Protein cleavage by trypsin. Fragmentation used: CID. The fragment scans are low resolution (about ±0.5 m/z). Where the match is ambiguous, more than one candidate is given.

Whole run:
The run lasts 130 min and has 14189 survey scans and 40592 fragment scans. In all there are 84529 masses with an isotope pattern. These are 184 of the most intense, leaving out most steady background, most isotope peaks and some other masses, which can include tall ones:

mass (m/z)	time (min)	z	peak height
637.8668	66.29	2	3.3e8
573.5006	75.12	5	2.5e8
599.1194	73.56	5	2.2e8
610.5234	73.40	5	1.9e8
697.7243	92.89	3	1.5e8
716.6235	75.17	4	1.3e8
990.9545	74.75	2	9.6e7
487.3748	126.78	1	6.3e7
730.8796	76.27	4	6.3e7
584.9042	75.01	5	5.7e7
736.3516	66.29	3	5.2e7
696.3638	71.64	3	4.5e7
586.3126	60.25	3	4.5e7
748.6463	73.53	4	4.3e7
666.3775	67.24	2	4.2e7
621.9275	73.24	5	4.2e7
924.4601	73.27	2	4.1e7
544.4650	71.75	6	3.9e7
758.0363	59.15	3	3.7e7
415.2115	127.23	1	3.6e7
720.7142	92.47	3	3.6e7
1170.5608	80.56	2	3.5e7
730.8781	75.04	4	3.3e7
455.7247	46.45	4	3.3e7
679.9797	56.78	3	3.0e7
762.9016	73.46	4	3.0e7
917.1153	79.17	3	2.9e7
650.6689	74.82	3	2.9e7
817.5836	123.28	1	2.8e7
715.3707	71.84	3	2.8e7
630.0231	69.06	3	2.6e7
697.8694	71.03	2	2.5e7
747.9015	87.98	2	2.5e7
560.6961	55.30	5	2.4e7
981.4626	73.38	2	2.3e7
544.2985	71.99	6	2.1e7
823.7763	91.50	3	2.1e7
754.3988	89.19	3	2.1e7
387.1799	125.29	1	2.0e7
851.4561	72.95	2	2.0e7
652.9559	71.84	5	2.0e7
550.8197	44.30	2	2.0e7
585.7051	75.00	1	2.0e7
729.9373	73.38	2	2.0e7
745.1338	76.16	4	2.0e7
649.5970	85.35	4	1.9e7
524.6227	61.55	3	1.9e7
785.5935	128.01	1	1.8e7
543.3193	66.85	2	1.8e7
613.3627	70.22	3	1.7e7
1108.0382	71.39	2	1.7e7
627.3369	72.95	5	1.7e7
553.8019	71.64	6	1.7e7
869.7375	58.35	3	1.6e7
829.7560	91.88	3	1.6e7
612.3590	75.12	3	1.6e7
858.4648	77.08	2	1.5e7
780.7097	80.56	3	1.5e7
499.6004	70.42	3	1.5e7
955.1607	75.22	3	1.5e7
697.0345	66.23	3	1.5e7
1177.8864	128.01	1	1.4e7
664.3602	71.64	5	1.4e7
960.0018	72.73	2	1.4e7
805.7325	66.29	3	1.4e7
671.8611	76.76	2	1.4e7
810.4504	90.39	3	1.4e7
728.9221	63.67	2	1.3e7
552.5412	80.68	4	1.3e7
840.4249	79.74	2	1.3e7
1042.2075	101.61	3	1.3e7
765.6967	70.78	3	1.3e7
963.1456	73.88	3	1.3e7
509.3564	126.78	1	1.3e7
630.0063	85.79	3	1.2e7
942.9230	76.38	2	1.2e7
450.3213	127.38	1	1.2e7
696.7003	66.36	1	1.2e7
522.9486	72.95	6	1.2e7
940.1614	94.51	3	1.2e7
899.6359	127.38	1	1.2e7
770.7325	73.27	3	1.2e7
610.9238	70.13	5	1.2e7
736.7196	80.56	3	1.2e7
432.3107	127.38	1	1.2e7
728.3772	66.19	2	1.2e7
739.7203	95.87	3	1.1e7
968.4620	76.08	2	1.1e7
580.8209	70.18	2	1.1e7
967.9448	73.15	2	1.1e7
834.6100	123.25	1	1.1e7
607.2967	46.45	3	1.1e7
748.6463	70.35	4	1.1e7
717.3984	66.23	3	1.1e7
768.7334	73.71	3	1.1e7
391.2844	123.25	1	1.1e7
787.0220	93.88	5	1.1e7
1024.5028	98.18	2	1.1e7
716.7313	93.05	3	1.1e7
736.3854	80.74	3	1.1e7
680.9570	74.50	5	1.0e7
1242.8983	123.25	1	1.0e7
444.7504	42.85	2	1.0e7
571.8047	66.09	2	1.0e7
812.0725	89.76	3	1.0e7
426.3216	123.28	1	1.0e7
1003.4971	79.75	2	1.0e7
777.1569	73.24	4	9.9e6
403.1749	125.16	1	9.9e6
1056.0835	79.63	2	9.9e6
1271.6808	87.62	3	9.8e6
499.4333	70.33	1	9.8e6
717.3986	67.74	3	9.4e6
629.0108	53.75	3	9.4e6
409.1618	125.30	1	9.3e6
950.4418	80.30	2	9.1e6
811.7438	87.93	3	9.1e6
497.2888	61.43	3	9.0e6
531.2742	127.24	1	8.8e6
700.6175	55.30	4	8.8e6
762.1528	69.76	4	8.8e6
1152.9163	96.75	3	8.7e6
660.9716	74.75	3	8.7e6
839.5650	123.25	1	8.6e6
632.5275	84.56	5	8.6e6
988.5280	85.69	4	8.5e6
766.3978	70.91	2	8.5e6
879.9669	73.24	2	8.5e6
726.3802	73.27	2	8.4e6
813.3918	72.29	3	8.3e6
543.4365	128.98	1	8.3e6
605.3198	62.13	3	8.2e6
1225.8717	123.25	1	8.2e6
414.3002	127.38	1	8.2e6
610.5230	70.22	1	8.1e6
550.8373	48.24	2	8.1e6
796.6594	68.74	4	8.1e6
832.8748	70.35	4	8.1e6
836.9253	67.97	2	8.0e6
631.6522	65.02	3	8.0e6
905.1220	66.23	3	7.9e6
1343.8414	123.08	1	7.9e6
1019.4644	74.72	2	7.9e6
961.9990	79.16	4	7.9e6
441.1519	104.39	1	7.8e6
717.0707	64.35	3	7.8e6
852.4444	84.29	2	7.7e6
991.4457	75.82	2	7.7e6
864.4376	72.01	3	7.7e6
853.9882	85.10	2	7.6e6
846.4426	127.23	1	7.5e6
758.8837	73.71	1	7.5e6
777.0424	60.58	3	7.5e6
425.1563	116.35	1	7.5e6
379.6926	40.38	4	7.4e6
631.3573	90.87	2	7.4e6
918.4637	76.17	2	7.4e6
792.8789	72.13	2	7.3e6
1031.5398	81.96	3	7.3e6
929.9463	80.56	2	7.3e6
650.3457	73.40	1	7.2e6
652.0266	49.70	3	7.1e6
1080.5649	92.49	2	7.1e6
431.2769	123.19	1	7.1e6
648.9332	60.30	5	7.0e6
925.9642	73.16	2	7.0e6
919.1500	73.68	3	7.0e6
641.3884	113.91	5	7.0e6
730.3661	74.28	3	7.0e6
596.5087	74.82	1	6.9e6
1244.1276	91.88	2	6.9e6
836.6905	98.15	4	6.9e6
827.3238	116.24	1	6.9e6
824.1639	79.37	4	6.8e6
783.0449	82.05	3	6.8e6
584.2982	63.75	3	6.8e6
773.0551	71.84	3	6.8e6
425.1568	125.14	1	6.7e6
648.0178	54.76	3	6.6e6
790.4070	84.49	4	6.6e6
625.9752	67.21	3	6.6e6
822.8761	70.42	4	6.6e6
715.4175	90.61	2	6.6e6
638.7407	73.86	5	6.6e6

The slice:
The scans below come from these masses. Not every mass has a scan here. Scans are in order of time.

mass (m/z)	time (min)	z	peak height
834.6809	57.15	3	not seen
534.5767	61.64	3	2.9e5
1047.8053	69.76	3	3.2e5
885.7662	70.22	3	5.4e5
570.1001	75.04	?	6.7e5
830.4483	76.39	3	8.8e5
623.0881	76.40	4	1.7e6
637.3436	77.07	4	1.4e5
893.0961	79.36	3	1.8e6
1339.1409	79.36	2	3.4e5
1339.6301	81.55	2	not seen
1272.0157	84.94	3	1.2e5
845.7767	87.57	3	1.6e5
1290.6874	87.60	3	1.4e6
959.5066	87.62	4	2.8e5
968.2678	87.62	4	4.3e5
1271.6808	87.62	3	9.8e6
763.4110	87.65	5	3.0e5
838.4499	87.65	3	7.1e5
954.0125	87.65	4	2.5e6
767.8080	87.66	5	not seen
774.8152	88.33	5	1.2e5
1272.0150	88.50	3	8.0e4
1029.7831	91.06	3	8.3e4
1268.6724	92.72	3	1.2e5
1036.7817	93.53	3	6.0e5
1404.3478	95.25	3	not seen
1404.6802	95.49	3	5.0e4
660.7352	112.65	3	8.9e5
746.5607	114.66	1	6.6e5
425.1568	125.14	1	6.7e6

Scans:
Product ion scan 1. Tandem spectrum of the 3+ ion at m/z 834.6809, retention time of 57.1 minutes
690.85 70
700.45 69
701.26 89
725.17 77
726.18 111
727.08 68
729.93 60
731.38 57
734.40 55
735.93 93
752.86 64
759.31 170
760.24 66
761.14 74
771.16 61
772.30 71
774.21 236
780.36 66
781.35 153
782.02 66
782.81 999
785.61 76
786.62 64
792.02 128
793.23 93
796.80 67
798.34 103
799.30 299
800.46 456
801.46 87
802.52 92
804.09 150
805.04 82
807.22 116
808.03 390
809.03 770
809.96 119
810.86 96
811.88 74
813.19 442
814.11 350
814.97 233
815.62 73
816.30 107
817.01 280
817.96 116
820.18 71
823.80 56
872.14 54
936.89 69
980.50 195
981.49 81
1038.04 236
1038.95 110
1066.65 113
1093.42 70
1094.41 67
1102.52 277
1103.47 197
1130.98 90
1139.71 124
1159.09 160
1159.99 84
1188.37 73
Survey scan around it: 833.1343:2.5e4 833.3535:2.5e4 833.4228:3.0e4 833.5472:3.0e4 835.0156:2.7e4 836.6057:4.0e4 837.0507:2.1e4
Shortlist:
- (cam)-AGLEDSEEDVEEAEVEAEDKDH [30%]
Peak annotations:
| m/z | ion |
|---|---|
| 808.03 | y14^2 |
| 1102.52 | b10 or y19^2 |
| 1038.04 | y18^2 |
| 980.50 | y17^2 |
| 759.31 | b7 |
| 1159.09 | y20^2 |
| 936.89 | y16^2 |
| 760.24 | b7 isotope |

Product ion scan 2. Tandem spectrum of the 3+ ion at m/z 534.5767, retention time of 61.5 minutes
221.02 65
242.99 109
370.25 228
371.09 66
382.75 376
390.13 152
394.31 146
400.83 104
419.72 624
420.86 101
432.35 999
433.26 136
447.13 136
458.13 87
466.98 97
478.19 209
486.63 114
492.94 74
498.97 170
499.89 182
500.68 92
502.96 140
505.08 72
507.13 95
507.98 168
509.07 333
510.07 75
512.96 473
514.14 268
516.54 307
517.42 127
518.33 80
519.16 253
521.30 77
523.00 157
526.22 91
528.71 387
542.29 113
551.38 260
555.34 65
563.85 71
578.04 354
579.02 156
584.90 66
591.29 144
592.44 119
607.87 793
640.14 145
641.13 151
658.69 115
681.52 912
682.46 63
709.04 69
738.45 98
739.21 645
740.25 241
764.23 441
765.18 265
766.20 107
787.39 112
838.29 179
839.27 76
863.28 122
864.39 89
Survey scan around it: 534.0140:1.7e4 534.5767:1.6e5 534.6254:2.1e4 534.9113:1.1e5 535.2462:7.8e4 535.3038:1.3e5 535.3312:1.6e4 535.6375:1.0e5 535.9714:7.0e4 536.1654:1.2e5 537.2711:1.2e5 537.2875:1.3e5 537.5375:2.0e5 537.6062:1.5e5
Shortlist:
- (cam)-HGTDDGVVWMNWK [45%]
- H(cam)GTDDGVVWMNWK [15%]
- HGTDD(cam)GVVWMNWK [5%]
- HGTD(cam)DGVVWMNWK [5%]
Too few site-determining ions to place the modification firmly.
Peak annotations under the best match:
| m/z | ion |
|---|---|
| 432.35 | y6^2 |
| 739.21 | b7 |
| 419.72 | b8^2 |
| 512.96 | b9^2 |
| 764.23 | y5 |
| 528.71 | p-18^3 |
| 382.75 | y5^2 |
| 578.04 | y4 or b10^2 |
| 765.18 | y5 isotope |
| 740.25 | b7 isotope |
| 370.25 | b7^2 |
| 838.29 | b8 |
| 640.14 | b6 |
| 447.13 | y3 |
| 863.28 | y6 |
| 839.27 | b8 isotope |

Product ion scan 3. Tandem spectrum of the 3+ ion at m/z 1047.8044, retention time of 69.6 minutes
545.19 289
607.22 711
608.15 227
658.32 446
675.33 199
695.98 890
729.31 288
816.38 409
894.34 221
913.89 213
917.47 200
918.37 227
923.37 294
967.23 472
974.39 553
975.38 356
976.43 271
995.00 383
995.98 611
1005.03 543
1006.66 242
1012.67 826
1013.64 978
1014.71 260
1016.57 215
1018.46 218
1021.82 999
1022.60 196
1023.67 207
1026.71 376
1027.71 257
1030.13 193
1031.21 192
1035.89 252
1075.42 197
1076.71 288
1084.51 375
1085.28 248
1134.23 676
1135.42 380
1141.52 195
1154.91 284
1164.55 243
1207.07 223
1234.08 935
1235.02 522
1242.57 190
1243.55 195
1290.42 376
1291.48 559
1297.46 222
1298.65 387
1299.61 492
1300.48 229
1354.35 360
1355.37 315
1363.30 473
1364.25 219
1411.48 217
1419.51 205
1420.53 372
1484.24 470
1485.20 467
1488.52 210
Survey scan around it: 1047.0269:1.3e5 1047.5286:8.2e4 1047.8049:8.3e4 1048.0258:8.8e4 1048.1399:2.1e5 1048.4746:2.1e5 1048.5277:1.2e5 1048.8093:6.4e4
Shortlist:
- FWEVIGEEH(cam)GIDC(cam)AGSYC(cam)GTSALQLER [50%]
- FWEVIGE(cam)EHGIDC(cam)AGSYC(cam)GTSALQLER [10%]
- FWEVIGEE(cam)HGIDC(cam)AGSYC(cam)GTSALQLER [5%]
Too few site-determining ions to place the modification firmly.
Peak annotations under the best match:
| m/z | ion |
|---|---|
| 1234.08 | y22^2 |
| 1134.23 | y10 |
| 974.39 | y9 |
| 1363.30 | b24^2 |
| 1484.24 | b26^2 |
| 658.32 | y5 |
| 816.38 | y7 |
| 1135.42 | y10 isotope |
| 1290.42 | y23^2 |
| 1084.51 | b18^2 |
| 975.38 | y9 isotope |
| 923.37 | b16^2 |
| 545.19 | y4 |
| 729.31 | y6 |
| 1076.71 | y19^2 |
| 1207.07 | b21^2 |
| 1297.46 | y11 |
| 894.34 | y16^2 |
| 913.89 | b16-18^2 |
| 1419.51 | b25^2 |
| 917.47 | y8 |
| 675.33 | b5 |
| 1075.42 | b18-18^2 |
| 1242.57 | b22^2 |

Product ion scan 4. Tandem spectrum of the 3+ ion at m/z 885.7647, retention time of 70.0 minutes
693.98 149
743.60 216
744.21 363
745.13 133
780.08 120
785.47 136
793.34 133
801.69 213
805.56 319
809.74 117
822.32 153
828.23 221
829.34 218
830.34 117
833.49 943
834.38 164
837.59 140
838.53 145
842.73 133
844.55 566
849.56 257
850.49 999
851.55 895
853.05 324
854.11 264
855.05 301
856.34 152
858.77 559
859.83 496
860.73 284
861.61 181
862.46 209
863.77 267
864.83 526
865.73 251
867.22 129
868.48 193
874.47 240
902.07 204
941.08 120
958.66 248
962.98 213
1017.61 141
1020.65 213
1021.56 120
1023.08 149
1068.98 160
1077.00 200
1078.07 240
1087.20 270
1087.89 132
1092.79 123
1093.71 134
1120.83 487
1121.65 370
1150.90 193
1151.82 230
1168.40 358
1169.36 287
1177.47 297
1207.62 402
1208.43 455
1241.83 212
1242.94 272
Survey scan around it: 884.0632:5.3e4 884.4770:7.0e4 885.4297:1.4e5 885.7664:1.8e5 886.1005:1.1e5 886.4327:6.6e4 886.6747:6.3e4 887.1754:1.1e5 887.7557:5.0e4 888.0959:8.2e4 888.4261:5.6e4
Shortlist: none found

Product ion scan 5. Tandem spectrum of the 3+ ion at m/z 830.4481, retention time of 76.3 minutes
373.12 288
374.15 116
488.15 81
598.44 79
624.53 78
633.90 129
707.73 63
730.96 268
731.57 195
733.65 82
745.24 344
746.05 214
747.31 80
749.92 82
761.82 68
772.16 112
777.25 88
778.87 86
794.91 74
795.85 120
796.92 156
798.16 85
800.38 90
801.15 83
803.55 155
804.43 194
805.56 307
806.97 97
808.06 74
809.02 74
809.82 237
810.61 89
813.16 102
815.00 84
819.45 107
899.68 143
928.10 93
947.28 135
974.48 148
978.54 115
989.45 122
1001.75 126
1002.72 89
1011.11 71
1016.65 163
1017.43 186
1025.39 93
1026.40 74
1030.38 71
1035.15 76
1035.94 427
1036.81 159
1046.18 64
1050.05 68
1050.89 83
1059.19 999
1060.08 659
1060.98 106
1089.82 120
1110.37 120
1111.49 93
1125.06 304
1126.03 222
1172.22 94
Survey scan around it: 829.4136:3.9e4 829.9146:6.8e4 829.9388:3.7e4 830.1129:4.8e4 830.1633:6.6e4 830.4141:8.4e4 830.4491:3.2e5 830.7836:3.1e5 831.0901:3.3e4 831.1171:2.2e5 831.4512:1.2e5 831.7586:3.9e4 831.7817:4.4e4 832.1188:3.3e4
Shortlist:
- SIRLPETIDLGALYLSMKDPEK [90%]
Peak annotations:
| m/z | ion |
|---|---|
| 1059.19 | b19^2 |
| 373.12 | y3 |
| 633.90 | b12^2 |
| 1001.75 | b18^2 or y18-18^2 |
| 1110.37 | y9 |
| 772.16 | b14^2 |
| 1172.22 | b21^2 |
| 1025.39 | b9 |
| 1111.49 | y9 isotope |
| 488.15 | y4 |
| 747.31 | y6 |
| 1026.40 | b9 isotope |
| 1050.05 | b19-18^2 |

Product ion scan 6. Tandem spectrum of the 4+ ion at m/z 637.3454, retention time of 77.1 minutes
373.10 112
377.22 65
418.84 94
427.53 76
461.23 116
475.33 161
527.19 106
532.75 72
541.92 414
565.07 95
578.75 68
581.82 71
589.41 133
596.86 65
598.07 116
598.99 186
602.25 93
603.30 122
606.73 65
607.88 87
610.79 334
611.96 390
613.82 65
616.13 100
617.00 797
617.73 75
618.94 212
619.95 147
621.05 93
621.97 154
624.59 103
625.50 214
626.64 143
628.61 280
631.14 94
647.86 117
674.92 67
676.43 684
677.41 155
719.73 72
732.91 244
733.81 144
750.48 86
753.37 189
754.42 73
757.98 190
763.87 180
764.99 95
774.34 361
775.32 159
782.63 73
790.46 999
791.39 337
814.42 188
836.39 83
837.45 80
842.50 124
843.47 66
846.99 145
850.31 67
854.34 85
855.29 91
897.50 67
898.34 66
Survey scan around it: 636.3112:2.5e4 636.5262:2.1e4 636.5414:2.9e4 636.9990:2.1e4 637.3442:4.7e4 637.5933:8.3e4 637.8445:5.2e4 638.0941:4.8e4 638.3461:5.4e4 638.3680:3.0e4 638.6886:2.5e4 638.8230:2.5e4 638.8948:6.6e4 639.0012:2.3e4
Shortlist:
- (cam)-SIRLPETIDLGALYLSMKDPEK [55%]
Peak annotations:
| m/z | ion |
|---|---|
| 790.46 | y14^2 |
| 676.43 | y12^2 |
| 541.92 | b9^2 |
| 732.91 | y13^2 |
| 753.37 | b6 |
| 846.99 | y15^2 |
| 647.86 | y11^2 |
| 373.10 | y3 |
| 527.19 | b4 |
| 854.34 | b7 |
| 754.42 | b6 isotope |
| 897.50 | y16^2 |
| 377.22 | b6^2 |

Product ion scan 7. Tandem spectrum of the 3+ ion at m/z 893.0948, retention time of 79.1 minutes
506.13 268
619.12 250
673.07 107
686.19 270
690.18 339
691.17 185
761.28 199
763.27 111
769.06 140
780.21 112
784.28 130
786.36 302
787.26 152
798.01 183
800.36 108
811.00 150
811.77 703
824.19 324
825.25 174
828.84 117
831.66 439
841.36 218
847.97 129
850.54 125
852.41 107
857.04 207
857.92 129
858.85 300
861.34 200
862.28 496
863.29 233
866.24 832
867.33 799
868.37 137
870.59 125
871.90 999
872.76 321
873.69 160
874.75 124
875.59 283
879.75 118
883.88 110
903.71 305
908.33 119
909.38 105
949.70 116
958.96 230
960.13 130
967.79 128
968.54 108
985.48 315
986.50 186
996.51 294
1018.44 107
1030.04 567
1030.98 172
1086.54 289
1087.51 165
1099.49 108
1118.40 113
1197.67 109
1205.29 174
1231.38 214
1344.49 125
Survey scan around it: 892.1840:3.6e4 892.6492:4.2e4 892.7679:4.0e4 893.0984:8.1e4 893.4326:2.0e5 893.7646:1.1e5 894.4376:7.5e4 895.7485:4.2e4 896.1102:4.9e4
Shortlist:
- AVNAC(cam)GINC(cam)SALLQDDITAAIQC(cam)AK [99%]
Peak annotations:
| m/z | ion |
|---|---|
| 1030.04 | b20^2 |
| 862.28 | y8 |
| 690.18 | y6 |
| 985.48 | b19-18^2 |
| 996.51 | y18^2 |
| 1086.54 | b21^2 |
| 686.19 | b7 |
| 506.13 | y4 |
| 619.12 | y5 |
| 863.29 | y8 isotope |
| 958.96 | b18^2 |
| 1231.38 | b12 |
| 761.28 | y7 |
| 691.17 | y6 isotope |
| 1205.29 | y11 |
| 1344.49 | b13 |
| 908.33 | b17^2 |
| 1118.40 | b11 |
| 780.21 | y14^2 |
| 800.36 | b8 |

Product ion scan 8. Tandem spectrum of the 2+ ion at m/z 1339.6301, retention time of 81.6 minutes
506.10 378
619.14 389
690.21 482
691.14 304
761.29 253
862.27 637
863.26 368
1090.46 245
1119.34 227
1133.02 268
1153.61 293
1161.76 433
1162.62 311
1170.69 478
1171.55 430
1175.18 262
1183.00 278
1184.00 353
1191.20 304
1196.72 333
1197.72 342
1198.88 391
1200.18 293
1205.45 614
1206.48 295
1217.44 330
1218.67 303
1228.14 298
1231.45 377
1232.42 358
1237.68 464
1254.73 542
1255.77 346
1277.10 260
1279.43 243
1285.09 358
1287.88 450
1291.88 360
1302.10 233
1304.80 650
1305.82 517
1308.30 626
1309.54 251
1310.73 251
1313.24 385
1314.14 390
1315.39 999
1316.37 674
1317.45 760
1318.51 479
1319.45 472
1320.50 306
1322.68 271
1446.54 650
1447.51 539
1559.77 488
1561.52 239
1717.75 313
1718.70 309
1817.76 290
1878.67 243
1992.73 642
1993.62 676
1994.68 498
Compared with scan 7, the neutral mass is about 0.98 Da heavier. The peaks in common include that scan's y4, y5, y6, y7, y8 and y11.
Shortlist:
- AVNAC(cam)GIN(deam)C(cam)SALLQDDITAAIQC(cam)AK [70%]
- AVN(deam)AC(cam)GINC(cam)SALLQDDITAAIQC(cam)AK [15%]
Too few site-determining ions to place the modification firmly.
Peak annotations under the best match:
| m/z | ion |
|---|---|
| 1993.62 | y18 isotope |
| 1446.54 | y13 |
| 1992.73 | y18 |
| 862.27 | y8 |
| 1205.45 | y11 |
| 1254.73 | y23^2 |
| 1447.51 | y13 isotope |
| 1559.77 | y14 |
| 690.21 | y6 |
| 619.14 | y5 |
| 506.10 | y4 |
| 863.26 | y8 isotope |
| 1197.72 | y22^2 |
| 1717.75 | y16 |
| 1718.70 | y16 isotope |
| 1206.48 | y11 isotope |
| 761.29 | y7 |
| 1090.46 | y10 |
| 1119.34 | b11 |

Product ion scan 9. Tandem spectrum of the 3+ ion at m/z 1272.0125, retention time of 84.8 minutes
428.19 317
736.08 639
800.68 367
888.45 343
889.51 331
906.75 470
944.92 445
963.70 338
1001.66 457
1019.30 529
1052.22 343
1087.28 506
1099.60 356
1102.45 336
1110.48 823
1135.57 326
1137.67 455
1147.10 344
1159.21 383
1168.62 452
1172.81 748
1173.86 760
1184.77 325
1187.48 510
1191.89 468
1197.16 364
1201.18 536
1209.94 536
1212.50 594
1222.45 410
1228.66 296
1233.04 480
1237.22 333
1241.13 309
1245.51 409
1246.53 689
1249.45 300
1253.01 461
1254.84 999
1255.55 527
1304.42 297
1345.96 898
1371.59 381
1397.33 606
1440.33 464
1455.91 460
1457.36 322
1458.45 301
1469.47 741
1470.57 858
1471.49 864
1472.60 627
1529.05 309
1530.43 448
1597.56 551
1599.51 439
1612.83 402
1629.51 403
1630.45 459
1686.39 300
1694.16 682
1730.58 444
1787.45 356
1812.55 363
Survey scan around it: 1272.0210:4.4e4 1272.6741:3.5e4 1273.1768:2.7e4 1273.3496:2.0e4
Shortlist:
- LLIHIPGQSQPSDLLYILDVQPQGGLLC(cam)STQPSPK isolated at M+1 [30%]
- LLIHIPGQSQPSDLLYILDVQPQGGLLC(cam)STQ(deam)PSPK [30%]
- LLIHIPGQSQPSDLLYILDVQPQ(deam)GGLLC(cam)STQPSPK [15%]
Peak annotations under the best match:
| m/z | ion |
|---|---|
| 1471.49 | y27^2 |
| 1172.81 | b21^2 |
| 1469.47 | y14 |
| 1597.56 | y15 |
| 1019.30 | y19^2 |
| 1187.48 | y11 |
| 1087.28 | b10 |
| 906.75 | y17^2 |
| 1001.66 | b18^2 |
| 944.92 | b17^2 |
| 1629.51 | b30^2 |
| 888.45 | b16^2 |
| 428.19 | y4 |
| 1304.42 | b24-18^2 |

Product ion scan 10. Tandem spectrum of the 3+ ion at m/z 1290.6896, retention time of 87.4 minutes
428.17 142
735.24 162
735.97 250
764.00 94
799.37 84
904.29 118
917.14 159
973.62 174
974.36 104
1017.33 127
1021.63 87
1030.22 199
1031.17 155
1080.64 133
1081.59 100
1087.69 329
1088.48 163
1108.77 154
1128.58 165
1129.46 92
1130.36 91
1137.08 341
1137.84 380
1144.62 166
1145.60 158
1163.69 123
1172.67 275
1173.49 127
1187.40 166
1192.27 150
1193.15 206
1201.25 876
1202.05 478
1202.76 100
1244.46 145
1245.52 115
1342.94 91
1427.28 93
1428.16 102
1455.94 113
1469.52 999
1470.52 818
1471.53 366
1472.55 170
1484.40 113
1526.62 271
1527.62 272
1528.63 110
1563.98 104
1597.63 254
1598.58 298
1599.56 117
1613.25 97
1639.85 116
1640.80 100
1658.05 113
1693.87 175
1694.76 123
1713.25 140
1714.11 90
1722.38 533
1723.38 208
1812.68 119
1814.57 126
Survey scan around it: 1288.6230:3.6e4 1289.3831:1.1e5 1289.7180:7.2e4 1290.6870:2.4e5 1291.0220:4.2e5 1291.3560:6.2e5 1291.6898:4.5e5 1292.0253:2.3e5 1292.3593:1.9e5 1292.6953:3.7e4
Shortlist: unidentified

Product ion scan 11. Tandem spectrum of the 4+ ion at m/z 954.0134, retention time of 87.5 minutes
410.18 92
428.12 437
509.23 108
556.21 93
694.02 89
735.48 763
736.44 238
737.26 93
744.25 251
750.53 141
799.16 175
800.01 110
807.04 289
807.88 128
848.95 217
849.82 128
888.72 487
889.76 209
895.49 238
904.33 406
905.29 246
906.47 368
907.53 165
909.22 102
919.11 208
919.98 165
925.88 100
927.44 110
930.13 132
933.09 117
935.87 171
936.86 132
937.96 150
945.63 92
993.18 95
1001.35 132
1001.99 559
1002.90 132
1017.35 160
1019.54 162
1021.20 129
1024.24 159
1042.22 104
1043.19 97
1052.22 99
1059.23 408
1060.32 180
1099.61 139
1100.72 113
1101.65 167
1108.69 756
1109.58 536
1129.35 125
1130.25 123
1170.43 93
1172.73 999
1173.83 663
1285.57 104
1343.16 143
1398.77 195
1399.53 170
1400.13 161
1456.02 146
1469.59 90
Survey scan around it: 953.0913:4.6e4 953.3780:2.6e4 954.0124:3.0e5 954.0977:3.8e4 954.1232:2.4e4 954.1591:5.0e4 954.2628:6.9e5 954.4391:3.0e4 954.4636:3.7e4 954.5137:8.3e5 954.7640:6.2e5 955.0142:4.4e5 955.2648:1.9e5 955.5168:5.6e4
Shortlist:
- LLIHIPGQSQPSDLLYILDVQPQGGLLC(cam)STQPSPK [90%]
Peak annotations:
| m/z | ion |
|---|---|
| 1172.73 | b21^2 |
| 735.48 | y14^2 |
| 1108.69 | b20^2 |
| 1001.99 | b18^2 |
| 888.72 | b16^2 |
| 428.12 | y4 |
| 1059.23 | b19^2 |
| 904.33 | y8 |
| 906.47 | y17^2 |
| 807.04 | b15^2 |
| 744.25 | y7 |
| 905.29 | y8 isotope |
| 848.95 | y16^2 |
| 1398.77 | b26^2 |
| 1019.54 | y19^2 |
| 1017.35 | y9 |
| 750.53 | b14^2 |
| 1099.61 | b20-18^2 |
| 509.23 | y9^2 |
| 1285.57 | b23^2 |
| 556.21 | y5 |
| 1170.43 | y11-17 |
| 410.18 | y4-18 |
| 1469.59 | y14 |
| 694.02 | b13^2 |

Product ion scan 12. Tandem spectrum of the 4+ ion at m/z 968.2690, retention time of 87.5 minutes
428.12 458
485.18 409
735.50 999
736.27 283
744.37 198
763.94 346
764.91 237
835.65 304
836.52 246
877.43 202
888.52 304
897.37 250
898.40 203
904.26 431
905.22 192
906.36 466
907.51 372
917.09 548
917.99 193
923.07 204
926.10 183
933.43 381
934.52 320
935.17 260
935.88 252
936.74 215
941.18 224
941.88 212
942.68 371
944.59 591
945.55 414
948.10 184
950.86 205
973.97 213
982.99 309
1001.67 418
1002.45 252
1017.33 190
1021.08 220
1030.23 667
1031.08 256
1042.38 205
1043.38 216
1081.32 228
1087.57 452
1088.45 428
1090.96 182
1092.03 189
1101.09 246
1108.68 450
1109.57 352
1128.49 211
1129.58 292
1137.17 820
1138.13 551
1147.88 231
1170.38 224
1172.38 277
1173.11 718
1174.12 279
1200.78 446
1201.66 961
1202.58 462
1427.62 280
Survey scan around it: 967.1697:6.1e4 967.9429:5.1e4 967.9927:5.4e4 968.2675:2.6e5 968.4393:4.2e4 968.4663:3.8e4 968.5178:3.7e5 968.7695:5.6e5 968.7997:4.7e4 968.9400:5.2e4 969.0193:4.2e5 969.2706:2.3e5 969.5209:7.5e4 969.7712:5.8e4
Shortlist:
- LLIH(cam)IPGQSQPSDLLYILDVQPQGGLLC(cam)STQPSPK [15%]
- (cam)-LLIHIPGQSQPSDLLYILDVQPQGGLLC(cam)STQPSPK [15%]
- LLIHIPGQSQPSD(cam)LLYILDVQPQGGLLC(cam)STQPSPK [5%]
Too few site-determining ions to place the modification firmly.
Peak annotations under the best match:
| m/z | ion |
|---|---|
| 735.50 | y14^2 |
| 1201.66 | b21^2 |
| 1137.17 | b20^2 |
| 1030.23 | b18^2 |
| 917.09 | b16^2 |
| 906.36 | y17^2 |
| 428.12 | y4 |
| 1087.57 | b19^2 |
| 904.26 | y8 |
| 835.65 | b15^2 |
| 1427.62 | b26^2 or y26^2 |
| 1101.09 | y20^2 |
| 1021.08 | b18-18^2 |
| 973.97 | b17^2 |
| 744.37 | y7 |
| 905.22 | y8 isotope |
| 1017.33 | y9 |

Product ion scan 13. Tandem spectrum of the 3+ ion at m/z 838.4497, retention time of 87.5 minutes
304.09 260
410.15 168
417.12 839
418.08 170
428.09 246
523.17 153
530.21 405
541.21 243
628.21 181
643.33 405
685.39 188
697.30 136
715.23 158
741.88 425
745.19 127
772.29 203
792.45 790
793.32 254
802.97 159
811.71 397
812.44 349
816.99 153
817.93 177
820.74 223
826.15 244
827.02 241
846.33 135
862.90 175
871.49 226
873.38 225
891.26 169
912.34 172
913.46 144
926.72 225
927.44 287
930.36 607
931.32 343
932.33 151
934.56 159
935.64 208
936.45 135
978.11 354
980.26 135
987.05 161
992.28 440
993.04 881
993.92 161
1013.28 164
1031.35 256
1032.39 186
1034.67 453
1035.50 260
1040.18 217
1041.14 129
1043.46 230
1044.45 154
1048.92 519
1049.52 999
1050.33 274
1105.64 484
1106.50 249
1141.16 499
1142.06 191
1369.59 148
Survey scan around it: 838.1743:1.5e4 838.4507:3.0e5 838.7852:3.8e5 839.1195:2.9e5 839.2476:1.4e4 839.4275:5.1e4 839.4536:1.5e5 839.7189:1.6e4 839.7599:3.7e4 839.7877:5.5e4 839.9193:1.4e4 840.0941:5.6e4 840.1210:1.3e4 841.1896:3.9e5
Shortlist:
- TIGGVISSPELAEDLTGTEILLER [99%]
Peak annotations:
| m/z | ion |
|---|---|
| 1049.52 | b21^2 |
| 417.12 | y3 |
| 792.45 | b16^2 |
| 930.36 | y8 |
| 1105.64 | b22^2 |
| 992.28 | b20^2 |
| 741.88 | b15^2 |
| 643.33 | y5 |
| 530.21 | y4 |
| 811.71 | b17-18^2 |
| 812.44 | b9 |
| 931.32 | y8 isotope |
| 304.09 | y2 |
| 1031.35 | y9 |
| 428.09 | b5 |
| 541.21 | b6 |
| 1043.46 | y19^2 |
| 871.49 | b18^2 |
| 873.38 | y7 |
| 820.74 | b17^2 |
| 1040.18 | b21-18^2 |
| 772.29 | y6 |
| 685.39 | b14^2 |
| 1032.39 | y9 isotope |
| 628.21 | b7 or b13^2 |
| 418.08 | y3 isotope |
| 410.15 | b5-18 |
| 987.05 | y18^2 |
| 934.56 | y17-18^2 |
| 715.23 | b8 |
| 523.17 | b6-18 |
| 1369.59 | b14 |
| 697.30 | b8-18 |

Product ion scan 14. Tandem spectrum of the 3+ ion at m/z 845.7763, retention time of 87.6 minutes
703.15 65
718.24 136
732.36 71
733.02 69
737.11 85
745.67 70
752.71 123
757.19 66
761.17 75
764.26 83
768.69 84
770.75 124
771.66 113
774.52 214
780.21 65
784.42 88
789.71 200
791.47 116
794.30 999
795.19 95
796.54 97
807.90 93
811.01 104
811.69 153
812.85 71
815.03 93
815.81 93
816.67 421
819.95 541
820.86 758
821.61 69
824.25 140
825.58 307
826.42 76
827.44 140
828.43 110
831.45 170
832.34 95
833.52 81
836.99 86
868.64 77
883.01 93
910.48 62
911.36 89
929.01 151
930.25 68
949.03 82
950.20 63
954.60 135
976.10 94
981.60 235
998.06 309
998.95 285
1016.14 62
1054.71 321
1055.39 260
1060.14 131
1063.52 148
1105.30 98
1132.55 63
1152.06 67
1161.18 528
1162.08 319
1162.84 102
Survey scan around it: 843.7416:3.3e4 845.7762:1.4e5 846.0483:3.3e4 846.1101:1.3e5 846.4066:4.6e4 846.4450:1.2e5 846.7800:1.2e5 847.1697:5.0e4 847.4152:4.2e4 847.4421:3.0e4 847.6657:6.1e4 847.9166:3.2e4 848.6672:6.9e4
Shortlist:
- TIGGVISSPELAEDLTGTEILLER with a sodium ion in place of a proton (+21.982 Da); the site is not settled [35%]
Peak annotations:
| m/z | ion |
|---|---|
| 794.30 | b16-18^2 or b9-18 |
| 1161.18 | y22^2 |
| 1054.71 | y19^2 or b11 |
| 998.06 | y18^2 |
| 954.60 | y17^2 |
| 1060.14 | b21^2 |
| 1132.55 | y21^2 |

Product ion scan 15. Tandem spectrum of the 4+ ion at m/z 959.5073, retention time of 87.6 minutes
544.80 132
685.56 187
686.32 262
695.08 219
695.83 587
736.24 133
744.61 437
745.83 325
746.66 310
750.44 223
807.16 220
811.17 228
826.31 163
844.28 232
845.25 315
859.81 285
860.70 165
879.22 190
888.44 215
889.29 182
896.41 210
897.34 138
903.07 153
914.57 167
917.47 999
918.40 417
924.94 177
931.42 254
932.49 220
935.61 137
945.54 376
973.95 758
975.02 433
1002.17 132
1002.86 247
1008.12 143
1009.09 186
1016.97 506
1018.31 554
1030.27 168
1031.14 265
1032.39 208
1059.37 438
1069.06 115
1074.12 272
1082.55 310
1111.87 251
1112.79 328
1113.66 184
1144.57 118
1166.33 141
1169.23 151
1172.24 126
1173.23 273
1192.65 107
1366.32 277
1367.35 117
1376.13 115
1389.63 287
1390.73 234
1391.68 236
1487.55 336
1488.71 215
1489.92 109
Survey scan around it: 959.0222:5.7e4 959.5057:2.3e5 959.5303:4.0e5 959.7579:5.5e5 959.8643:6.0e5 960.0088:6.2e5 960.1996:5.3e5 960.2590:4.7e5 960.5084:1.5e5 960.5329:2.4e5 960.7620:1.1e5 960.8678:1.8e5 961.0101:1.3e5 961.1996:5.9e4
Shortlist: unidentified

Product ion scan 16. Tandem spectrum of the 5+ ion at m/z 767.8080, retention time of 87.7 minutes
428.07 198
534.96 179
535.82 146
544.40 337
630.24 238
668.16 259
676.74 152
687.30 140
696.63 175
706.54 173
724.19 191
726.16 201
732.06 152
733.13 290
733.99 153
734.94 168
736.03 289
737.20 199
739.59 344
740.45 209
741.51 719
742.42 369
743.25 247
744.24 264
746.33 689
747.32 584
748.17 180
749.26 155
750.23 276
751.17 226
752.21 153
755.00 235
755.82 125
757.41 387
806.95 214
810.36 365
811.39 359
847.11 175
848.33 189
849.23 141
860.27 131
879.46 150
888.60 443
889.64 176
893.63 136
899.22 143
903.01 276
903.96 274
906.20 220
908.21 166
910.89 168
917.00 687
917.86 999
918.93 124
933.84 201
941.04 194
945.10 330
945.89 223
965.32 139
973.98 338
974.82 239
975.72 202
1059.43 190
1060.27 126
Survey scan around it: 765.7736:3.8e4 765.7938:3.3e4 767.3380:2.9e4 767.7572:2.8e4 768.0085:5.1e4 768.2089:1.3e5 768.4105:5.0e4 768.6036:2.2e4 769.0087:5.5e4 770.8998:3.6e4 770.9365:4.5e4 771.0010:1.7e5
Shortlist: no reliable match

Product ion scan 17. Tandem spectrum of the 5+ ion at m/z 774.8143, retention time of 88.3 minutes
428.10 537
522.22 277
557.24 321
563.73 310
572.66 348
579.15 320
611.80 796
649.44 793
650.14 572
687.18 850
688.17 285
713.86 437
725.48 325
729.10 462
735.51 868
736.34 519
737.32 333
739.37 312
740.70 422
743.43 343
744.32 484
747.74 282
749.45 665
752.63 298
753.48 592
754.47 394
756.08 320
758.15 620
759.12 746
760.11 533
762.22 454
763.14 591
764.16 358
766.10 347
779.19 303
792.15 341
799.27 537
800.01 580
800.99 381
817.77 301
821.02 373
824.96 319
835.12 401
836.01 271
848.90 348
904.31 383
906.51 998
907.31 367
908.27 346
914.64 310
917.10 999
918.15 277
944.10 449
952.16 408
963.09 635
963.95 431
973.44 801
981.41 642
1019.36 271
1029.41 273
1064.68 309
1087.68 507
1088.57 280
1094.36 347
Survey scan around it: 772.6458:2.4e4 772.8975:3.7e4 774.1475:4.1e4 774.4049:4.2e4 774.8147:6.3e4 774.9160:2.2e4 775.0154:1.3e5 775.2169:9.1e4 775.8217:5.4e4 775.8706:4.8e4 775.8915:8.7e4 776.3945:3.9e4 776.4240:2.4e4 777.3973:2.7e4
Shortlist: unidentified

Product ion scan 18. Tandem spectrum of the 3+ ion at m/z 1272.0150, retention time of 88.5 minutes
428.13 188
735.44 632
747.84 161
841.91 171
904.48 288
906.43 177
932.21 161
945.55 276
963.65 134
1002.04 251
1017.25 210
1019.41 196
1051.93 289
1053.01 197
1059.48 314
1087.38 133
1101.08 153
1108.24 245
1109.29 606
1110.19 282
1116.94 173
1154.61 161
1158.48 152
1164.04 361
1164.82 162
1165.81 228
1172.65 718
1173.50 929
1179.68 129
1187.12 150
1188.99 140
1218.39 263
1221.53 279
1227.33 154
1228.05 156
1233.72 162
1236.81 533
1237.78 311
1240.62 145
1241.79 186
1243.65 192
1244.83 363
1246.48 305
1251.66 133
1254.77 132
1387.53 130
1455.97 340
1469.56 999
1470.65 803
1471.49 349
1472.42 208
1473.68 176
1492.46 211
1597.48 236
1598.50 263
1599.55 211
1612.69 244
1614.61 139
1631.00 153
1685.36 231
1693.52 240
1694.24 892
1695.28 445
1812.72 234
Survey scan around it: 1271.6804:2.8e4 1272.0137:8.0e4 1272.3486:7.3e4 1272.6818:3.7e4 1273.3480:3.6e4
Shortlist:
- LLIHIPGQSQPSDLLYILDVQPQGGLLC(cam)STQPSPK isolated at M+1 [65%]
- LLIHIPGQSQ(deam)PSDLLYILDVQPQGGLLC(cam)STQPSPK [10%]
- LLIHIPGQ(deam)SQPSDLLYILDVQPQGGLLC(cam)STQPSPK [10%]
Peak annotations under the best match:
| m/z | ion |
|---|---|
| 1469.56 | y14 |
| 1470.65 | y14 isotope |
| 1172.65 | b21^2 |
| 735.44 | y14^2 |
| 1244.83 | y12 |
| 1059.48 | b19^2 |
| 904.48 | y8 |
| 1221.53 | b22^2 |
| 1002.04 | b18^2 |
| 1612.69 | y30^2 |
| 1693.52 | b31^2 |
| 1019.41 | y19^2 |
| 428.13 | y4 |
| 906.43 | y17^2 |
| 1101.08 | y20^2 |
| 1254.77 | b12-17 |

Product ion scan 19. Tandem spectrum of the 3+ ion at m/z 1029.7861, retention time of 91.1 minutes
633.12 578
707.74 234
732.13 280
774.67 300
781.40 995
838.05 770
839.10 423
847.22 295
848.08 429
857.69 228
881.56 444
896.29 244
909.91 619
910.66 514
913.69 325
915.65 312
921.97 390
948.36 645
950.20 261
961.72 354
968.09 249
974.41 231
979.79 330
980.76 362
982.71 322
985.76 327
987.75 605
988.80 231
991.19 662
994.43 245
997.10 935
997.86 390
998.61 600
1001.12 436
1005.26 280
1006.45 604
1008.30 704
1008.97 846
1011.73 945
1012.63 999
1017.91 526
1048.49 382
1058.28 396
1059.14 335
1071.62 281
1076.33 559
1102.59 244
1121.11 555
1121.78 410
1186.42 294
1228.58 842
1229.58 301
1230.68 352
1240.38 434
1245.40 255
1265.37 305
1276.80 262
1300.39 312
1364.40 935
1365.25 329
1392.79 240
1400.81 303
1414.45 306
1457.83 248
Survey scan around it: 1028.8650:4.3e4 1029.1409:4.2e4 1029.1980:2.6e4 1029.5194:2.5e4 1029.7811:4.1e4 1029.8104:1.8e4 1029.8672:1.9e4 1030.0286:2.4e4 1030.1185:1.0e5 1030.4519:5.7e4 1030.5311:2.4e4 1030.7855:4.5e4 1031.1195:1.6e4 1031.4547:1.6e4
Shortlist:
- FGSFC(cam)PTTC(cam)GIADFLSSYQTDVDN(deam)DLR [50%]
- FGSFC(cam)PTTC(cam)GIADFLSSYQTDVDNDLR(cit) [40%]
Too few site-determining ions to place the modification firmly.
Peak annotations under the best match:
| m/z | ion |
|---|---|
| 781.40 | b14^2 |
| 948.36 | y8 |
| 1006.45 | b18^2 |
| 633.12 | y5 |
| 1076.33 | y9 |
| 1121.11 | b20^2 |
| 881.56 | b16^2 |
| 1058.28 | b9 |
| 1059.14 | b9 isotope |
| 1414.45 | b13 |
| 1400.81 | b25^2 |
| 847.22 | y7 |
| 732.13 | y6 |
| 1245.40 | y22^2 |
| 707.74 | b13^2 |

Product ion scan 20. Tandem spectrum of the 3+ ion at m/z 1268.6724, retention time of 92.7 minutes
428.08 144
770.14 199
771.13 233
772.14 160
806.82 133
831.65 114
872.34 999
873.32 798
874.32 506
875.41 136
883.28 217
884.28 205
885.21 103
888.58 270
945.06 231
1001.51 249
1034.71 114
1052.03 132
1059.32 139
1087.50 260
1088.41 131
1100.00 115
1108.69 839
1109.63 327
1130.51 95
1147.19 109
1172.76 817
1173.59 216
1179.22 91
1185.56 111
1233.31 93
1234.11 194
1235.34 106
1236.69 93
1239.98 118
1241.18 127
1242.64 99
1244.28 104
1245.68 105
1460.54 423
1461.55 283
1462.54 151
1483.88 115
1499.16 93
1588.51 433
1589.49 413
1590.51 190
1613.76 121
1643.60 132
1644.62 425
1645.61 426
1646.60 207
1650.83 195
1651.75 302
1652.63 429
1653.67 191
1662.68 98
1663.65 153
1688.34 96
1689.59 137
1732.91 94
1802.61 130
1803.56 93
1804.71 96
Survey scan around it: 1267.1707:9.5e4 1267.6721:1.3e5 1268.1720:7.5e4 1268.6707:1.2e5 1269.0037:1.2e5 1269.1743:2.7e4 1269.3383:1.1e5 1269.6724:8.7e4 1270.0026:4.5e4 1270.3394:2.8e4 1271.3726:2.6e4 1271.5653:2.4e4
Shortlist:
- LLIHIPGQSQPSDLLYILDVQPQGGLLC(triox)STQPSPK [30%]
Peak annotations:
| m/z | ion |
|---|---|
| 872.34 | b8 |
| 1108.69 | b20^2 |
| 1172.76 | b21^2 |
| 1588.51 | y15 |
| 1460.54 | y14 |
| 1589.49 | y15 isotope |
| 1461.55 | y14 isotope |
| 888.58 | b16^2 |
| 1087.50 | b10 |
| 1001.51 | b18^2 |
| 945.06 | b17^2 |
| 428.08 | y4 |
| 806.82 | b15^2 |
| 1088.41 | b10 isotope |
| 1802.61 | y17 |
| 1732.91 | y32^2 |
| 1803.56 | y17 isotope |

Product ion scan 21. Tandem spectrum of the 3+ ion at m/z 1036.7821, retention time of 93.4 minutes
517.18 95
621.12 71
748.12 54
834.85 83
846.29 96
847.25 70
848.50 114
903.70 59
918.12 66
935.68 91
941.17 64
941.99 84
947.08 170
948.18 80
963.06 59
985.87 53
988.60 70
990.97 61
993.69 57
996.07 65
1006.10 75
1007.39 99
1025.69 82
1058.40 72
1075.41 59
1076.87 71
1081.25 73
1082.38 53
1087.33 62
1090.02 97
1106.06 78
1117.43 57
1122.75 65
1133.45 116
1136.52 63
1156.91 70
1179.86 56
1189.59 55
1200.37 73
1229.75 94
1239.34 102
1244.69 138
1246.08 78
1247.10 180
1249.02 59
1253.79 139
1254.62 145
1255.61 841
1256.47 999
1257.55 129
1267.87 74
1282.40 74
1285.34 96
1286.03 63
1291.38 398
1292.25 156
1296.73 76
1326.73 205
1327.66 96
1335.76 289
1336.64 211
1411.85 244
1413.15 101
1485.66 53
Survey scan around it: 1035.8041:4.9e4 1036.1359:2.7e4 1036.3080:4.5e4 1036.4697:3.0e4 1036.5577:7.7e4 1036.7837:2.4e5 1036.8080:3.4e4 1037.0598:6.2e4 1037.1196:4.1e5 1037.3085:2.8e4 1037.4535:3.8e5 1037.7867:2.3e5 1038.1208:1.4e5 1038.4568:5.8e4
Shortlist:
- FGSFC(cam)PTTC(cam)GIADFLSSYQTDVDNDLR plus a sodium ion in place of a proton (+21.982 Da), site not determined [40%]
Peak annotations:
| m/z | ion |
|---|---|
| 1255.61 | y22^2 |
| 1335.76 | y23^2 |
| 1326.73 | y23-18^2 |
| 1239.34 | b22^2 |
| 846.29 | y7 |
| 517.18 | y4 |
| 935.68 | b17^2 |
| 1025.69 | y18^2 |
| 1106.06 | y19^2 |
| 1296.73 | b23^2 |
| 1075.41 | y9 |
| 1189.59 | b21^2 |

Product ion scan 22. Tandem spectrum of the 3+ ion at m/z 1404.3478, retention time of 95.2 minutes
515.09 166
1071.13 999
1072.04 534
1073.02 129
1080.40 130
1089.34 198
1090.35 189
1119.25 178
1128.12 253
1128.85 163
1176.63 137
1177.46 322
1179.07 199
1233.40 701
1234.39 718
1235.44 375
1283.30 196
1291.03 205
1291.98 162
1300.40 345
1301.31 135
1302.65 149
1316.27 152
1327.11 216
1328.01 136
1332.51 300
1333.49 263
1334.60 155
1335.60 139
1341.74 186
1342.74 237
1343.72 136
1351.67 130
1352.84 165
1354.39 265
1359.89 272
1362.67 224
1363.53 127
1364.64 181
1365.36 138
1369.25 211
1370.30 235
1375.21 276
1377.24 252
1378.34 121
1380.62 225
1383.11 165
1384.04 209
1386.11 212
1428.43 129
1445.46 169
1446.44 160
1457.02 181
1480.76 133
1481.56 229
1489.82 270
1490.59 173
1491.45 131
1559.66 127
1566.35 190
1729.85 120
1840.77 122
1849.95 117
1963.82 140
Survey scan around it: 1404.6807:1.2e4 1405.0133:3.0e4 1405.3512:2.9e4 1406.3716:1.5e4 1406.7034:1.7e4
Shortlist:
- IFSGPSSEQFGYSVQQLTNPQGNWLLVGSPWSGFPENR [90%]
Peak annotations:
| m/z | ion |
|---|---|
| 1071.13 | y19^2 |
| 1234.39 | b23^2 |
| 1233.40 | y11 |
| 1300.40 | b12 |
| 1177.46 | b22^2 |
| 1332.51 | y12 |
| 1489.82 | b27^2 |
| 1333.49 | y12 isotope |
| 1128.12 | y20^2 |
| 1327.11 | b24^2 |
| 1384.04 | b25^2 |
| 1179.07 | y21^2 |
| 1089.34 | y9 |
| 1566.35 | y28^2 |
| 1445.46 | y13 |
| 515.09 | y4 |
| 1446.44 | y13 isotope |
| 1301.31 | b12 isotope |
| 1480.76 | b27-18^2 |
| 1080.40 | b10 |
| 1840.77 | y16-18 |

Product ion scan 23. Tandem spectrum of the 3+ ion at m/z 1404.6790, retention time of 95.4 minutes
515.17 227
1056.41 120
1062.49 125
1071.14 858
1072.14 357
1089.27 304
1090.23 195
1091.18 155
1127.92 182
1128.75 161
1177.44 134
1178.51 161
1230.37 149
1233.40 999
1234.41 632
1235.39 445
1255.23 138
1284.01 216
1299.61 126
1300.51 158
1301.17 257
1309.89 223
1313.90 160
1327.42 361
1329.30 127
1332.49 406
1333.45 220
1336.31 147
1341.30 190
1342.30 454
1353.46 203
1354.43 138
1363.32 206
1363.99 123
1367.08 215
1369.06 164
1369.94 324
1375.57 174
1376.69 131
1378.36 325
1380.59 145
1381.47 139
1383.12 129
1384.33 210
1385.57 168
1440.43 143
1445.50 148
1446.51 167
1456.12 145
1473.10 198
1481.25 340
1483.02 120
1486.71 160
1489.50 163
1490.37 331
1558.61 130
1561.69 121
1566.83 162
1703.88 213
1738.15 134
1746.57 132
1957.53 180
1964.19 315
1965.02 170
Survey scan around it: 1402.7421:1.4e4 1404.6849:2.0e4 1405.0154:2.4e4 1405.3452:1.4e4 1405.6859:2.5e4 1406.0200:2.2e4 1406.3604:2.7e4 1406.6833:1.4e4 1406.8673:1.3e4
Shortlist:
- IFSGPSSEQFGYSVQQLTNPQGNWLLVGSPWSGFPENR isolated at M+1 [85%]
Peak annotations:
| m/z | ion |
|---|---|
| 1233.40 | y11 |
| 1071.14 | y19^2 |
| 1234.41 | y11 isotope |
| 1332.49 | y12 |
| 1327.42 | b24^2 |
| 1089.27 | y9 |
| 515.17 | y4 |
| 1333.45 | y12 isotope |
| 1703.88 | y30^2 |
| 1363.32 | y24^2 |
| 1090.23 | y9 isotope |
| 1127.92 | y20^2 |
| 1446.51 | y13 isotope |
| 1489.50 | b27^2 |
| 1178.51 | y21^2 |
| 1486.71 | b14 |
| 1300.51 | b12 |
| 1445.50 | y13 |
| 1456.12 | y26^2 |
| 1440.43 | b26^2 |
| 1177.44 | b22^2 |
| 1746.57 | b32^2 |
| 1558.61 | y14 |
| 1299.61 | y23^2 |
| 1561.69 | b29^2 |

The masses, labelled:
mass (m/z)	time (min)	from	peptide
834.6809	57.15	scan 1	(cam)-AGLEDSEEDVEEAEVEAEDKDH (only a guess)
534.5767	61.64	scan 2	(cam)-HGTDDGVVWMNWK (only a guess)
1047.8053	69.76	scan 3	FWEVIGEEH(cam)GIDC(cam)AGSYC(cam)GTSALQLER (uncertain)
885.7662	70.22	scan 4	unassigned
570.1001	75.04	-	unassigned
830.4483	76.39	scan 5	SIRLPETIDLGALYLSMKDPEK
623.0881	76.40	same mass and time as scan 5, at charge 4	SIRLPETIDLGALYLSMKDPEK
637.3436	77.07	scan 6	(cam)-SIRLPETIDLGALYLSMKDPEK (uncertain)
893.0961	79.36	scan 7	AVNAC(cam)GINC(cam)SALLQDDITAAIQC(cam)AK
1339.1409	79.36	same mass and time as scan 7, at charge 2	AVNAC(cam)GINC(cam)SALLQDDITAAIQC(cam)AK
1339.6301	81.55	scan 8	AVNAC(cam)GIN(deam)C(cam)SALLQDDITAAIQC(cam)AK (site uncertain)
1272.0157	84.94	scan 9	LLIHIPGQSQPSDLLYILDVQPQGGLLC(cam)STQPSPK isolated at M+1 (only a guess)
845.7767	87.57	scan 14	TIGGVISSPELAEDLTGTEILLER + a sodium ion in place of a proton (+21.982 Da) (site open) (only a guess)
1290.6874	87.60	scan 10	unassigned
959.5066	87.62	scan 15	unassigned
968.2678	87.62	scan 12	LLIH(cam)IPGQSQPSDLLYILDVQPQGGLLC(cam)STQPSPK (only a guess)
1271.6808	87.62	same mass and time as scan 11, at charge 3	LLIHIPGQSQPSDLLYILDVQPQGGLLC(cam)STQPSPK
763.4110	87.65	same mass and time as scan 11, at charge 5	LLIHIPGQSQPSDLLYILDVQPQGGLLC(cam)STQPSPK
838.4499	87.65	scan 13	TIGGVISSPELAEDLTGTEILLER
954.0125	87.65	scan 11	LLIHIPGQSQPSDLLYILDVQPQGGLLC(cam)STQPSPK
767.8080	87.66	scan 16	unassigned
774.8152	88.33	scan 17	unassigned
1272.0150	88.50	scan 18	LLIHIPGQSQPSDLLYILDVQPQGGLLC(cam)STQPSPK isolated at M+1 (modification uncertain)
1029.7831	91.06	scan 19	FGSFC(cam)PTTC(cam)GIADFLSSYQTDVDN(deam)DLR (site uncertain)
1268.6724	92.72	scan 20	LLIHIPGQSQPSDLLYILDVQPQGGLLC(triox)STQPSPK (only a guess)
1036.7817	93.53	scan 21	FGSFC(cam)PTTC(cam)GIADFLSSYQTDVDNDLR, carrying a sodium ion in place of a proton (+21.982 Da) at an undetermined site (only a guess)
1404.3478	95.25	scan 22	IFSGPSSEQFGYSVQQLTNPQGNWLLVGSPWSGFPENR
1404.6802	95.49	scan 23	IFSGPSSEQFGYSVQQLTNPQGNWLLVGSPWSGFPENR isolated at M+1
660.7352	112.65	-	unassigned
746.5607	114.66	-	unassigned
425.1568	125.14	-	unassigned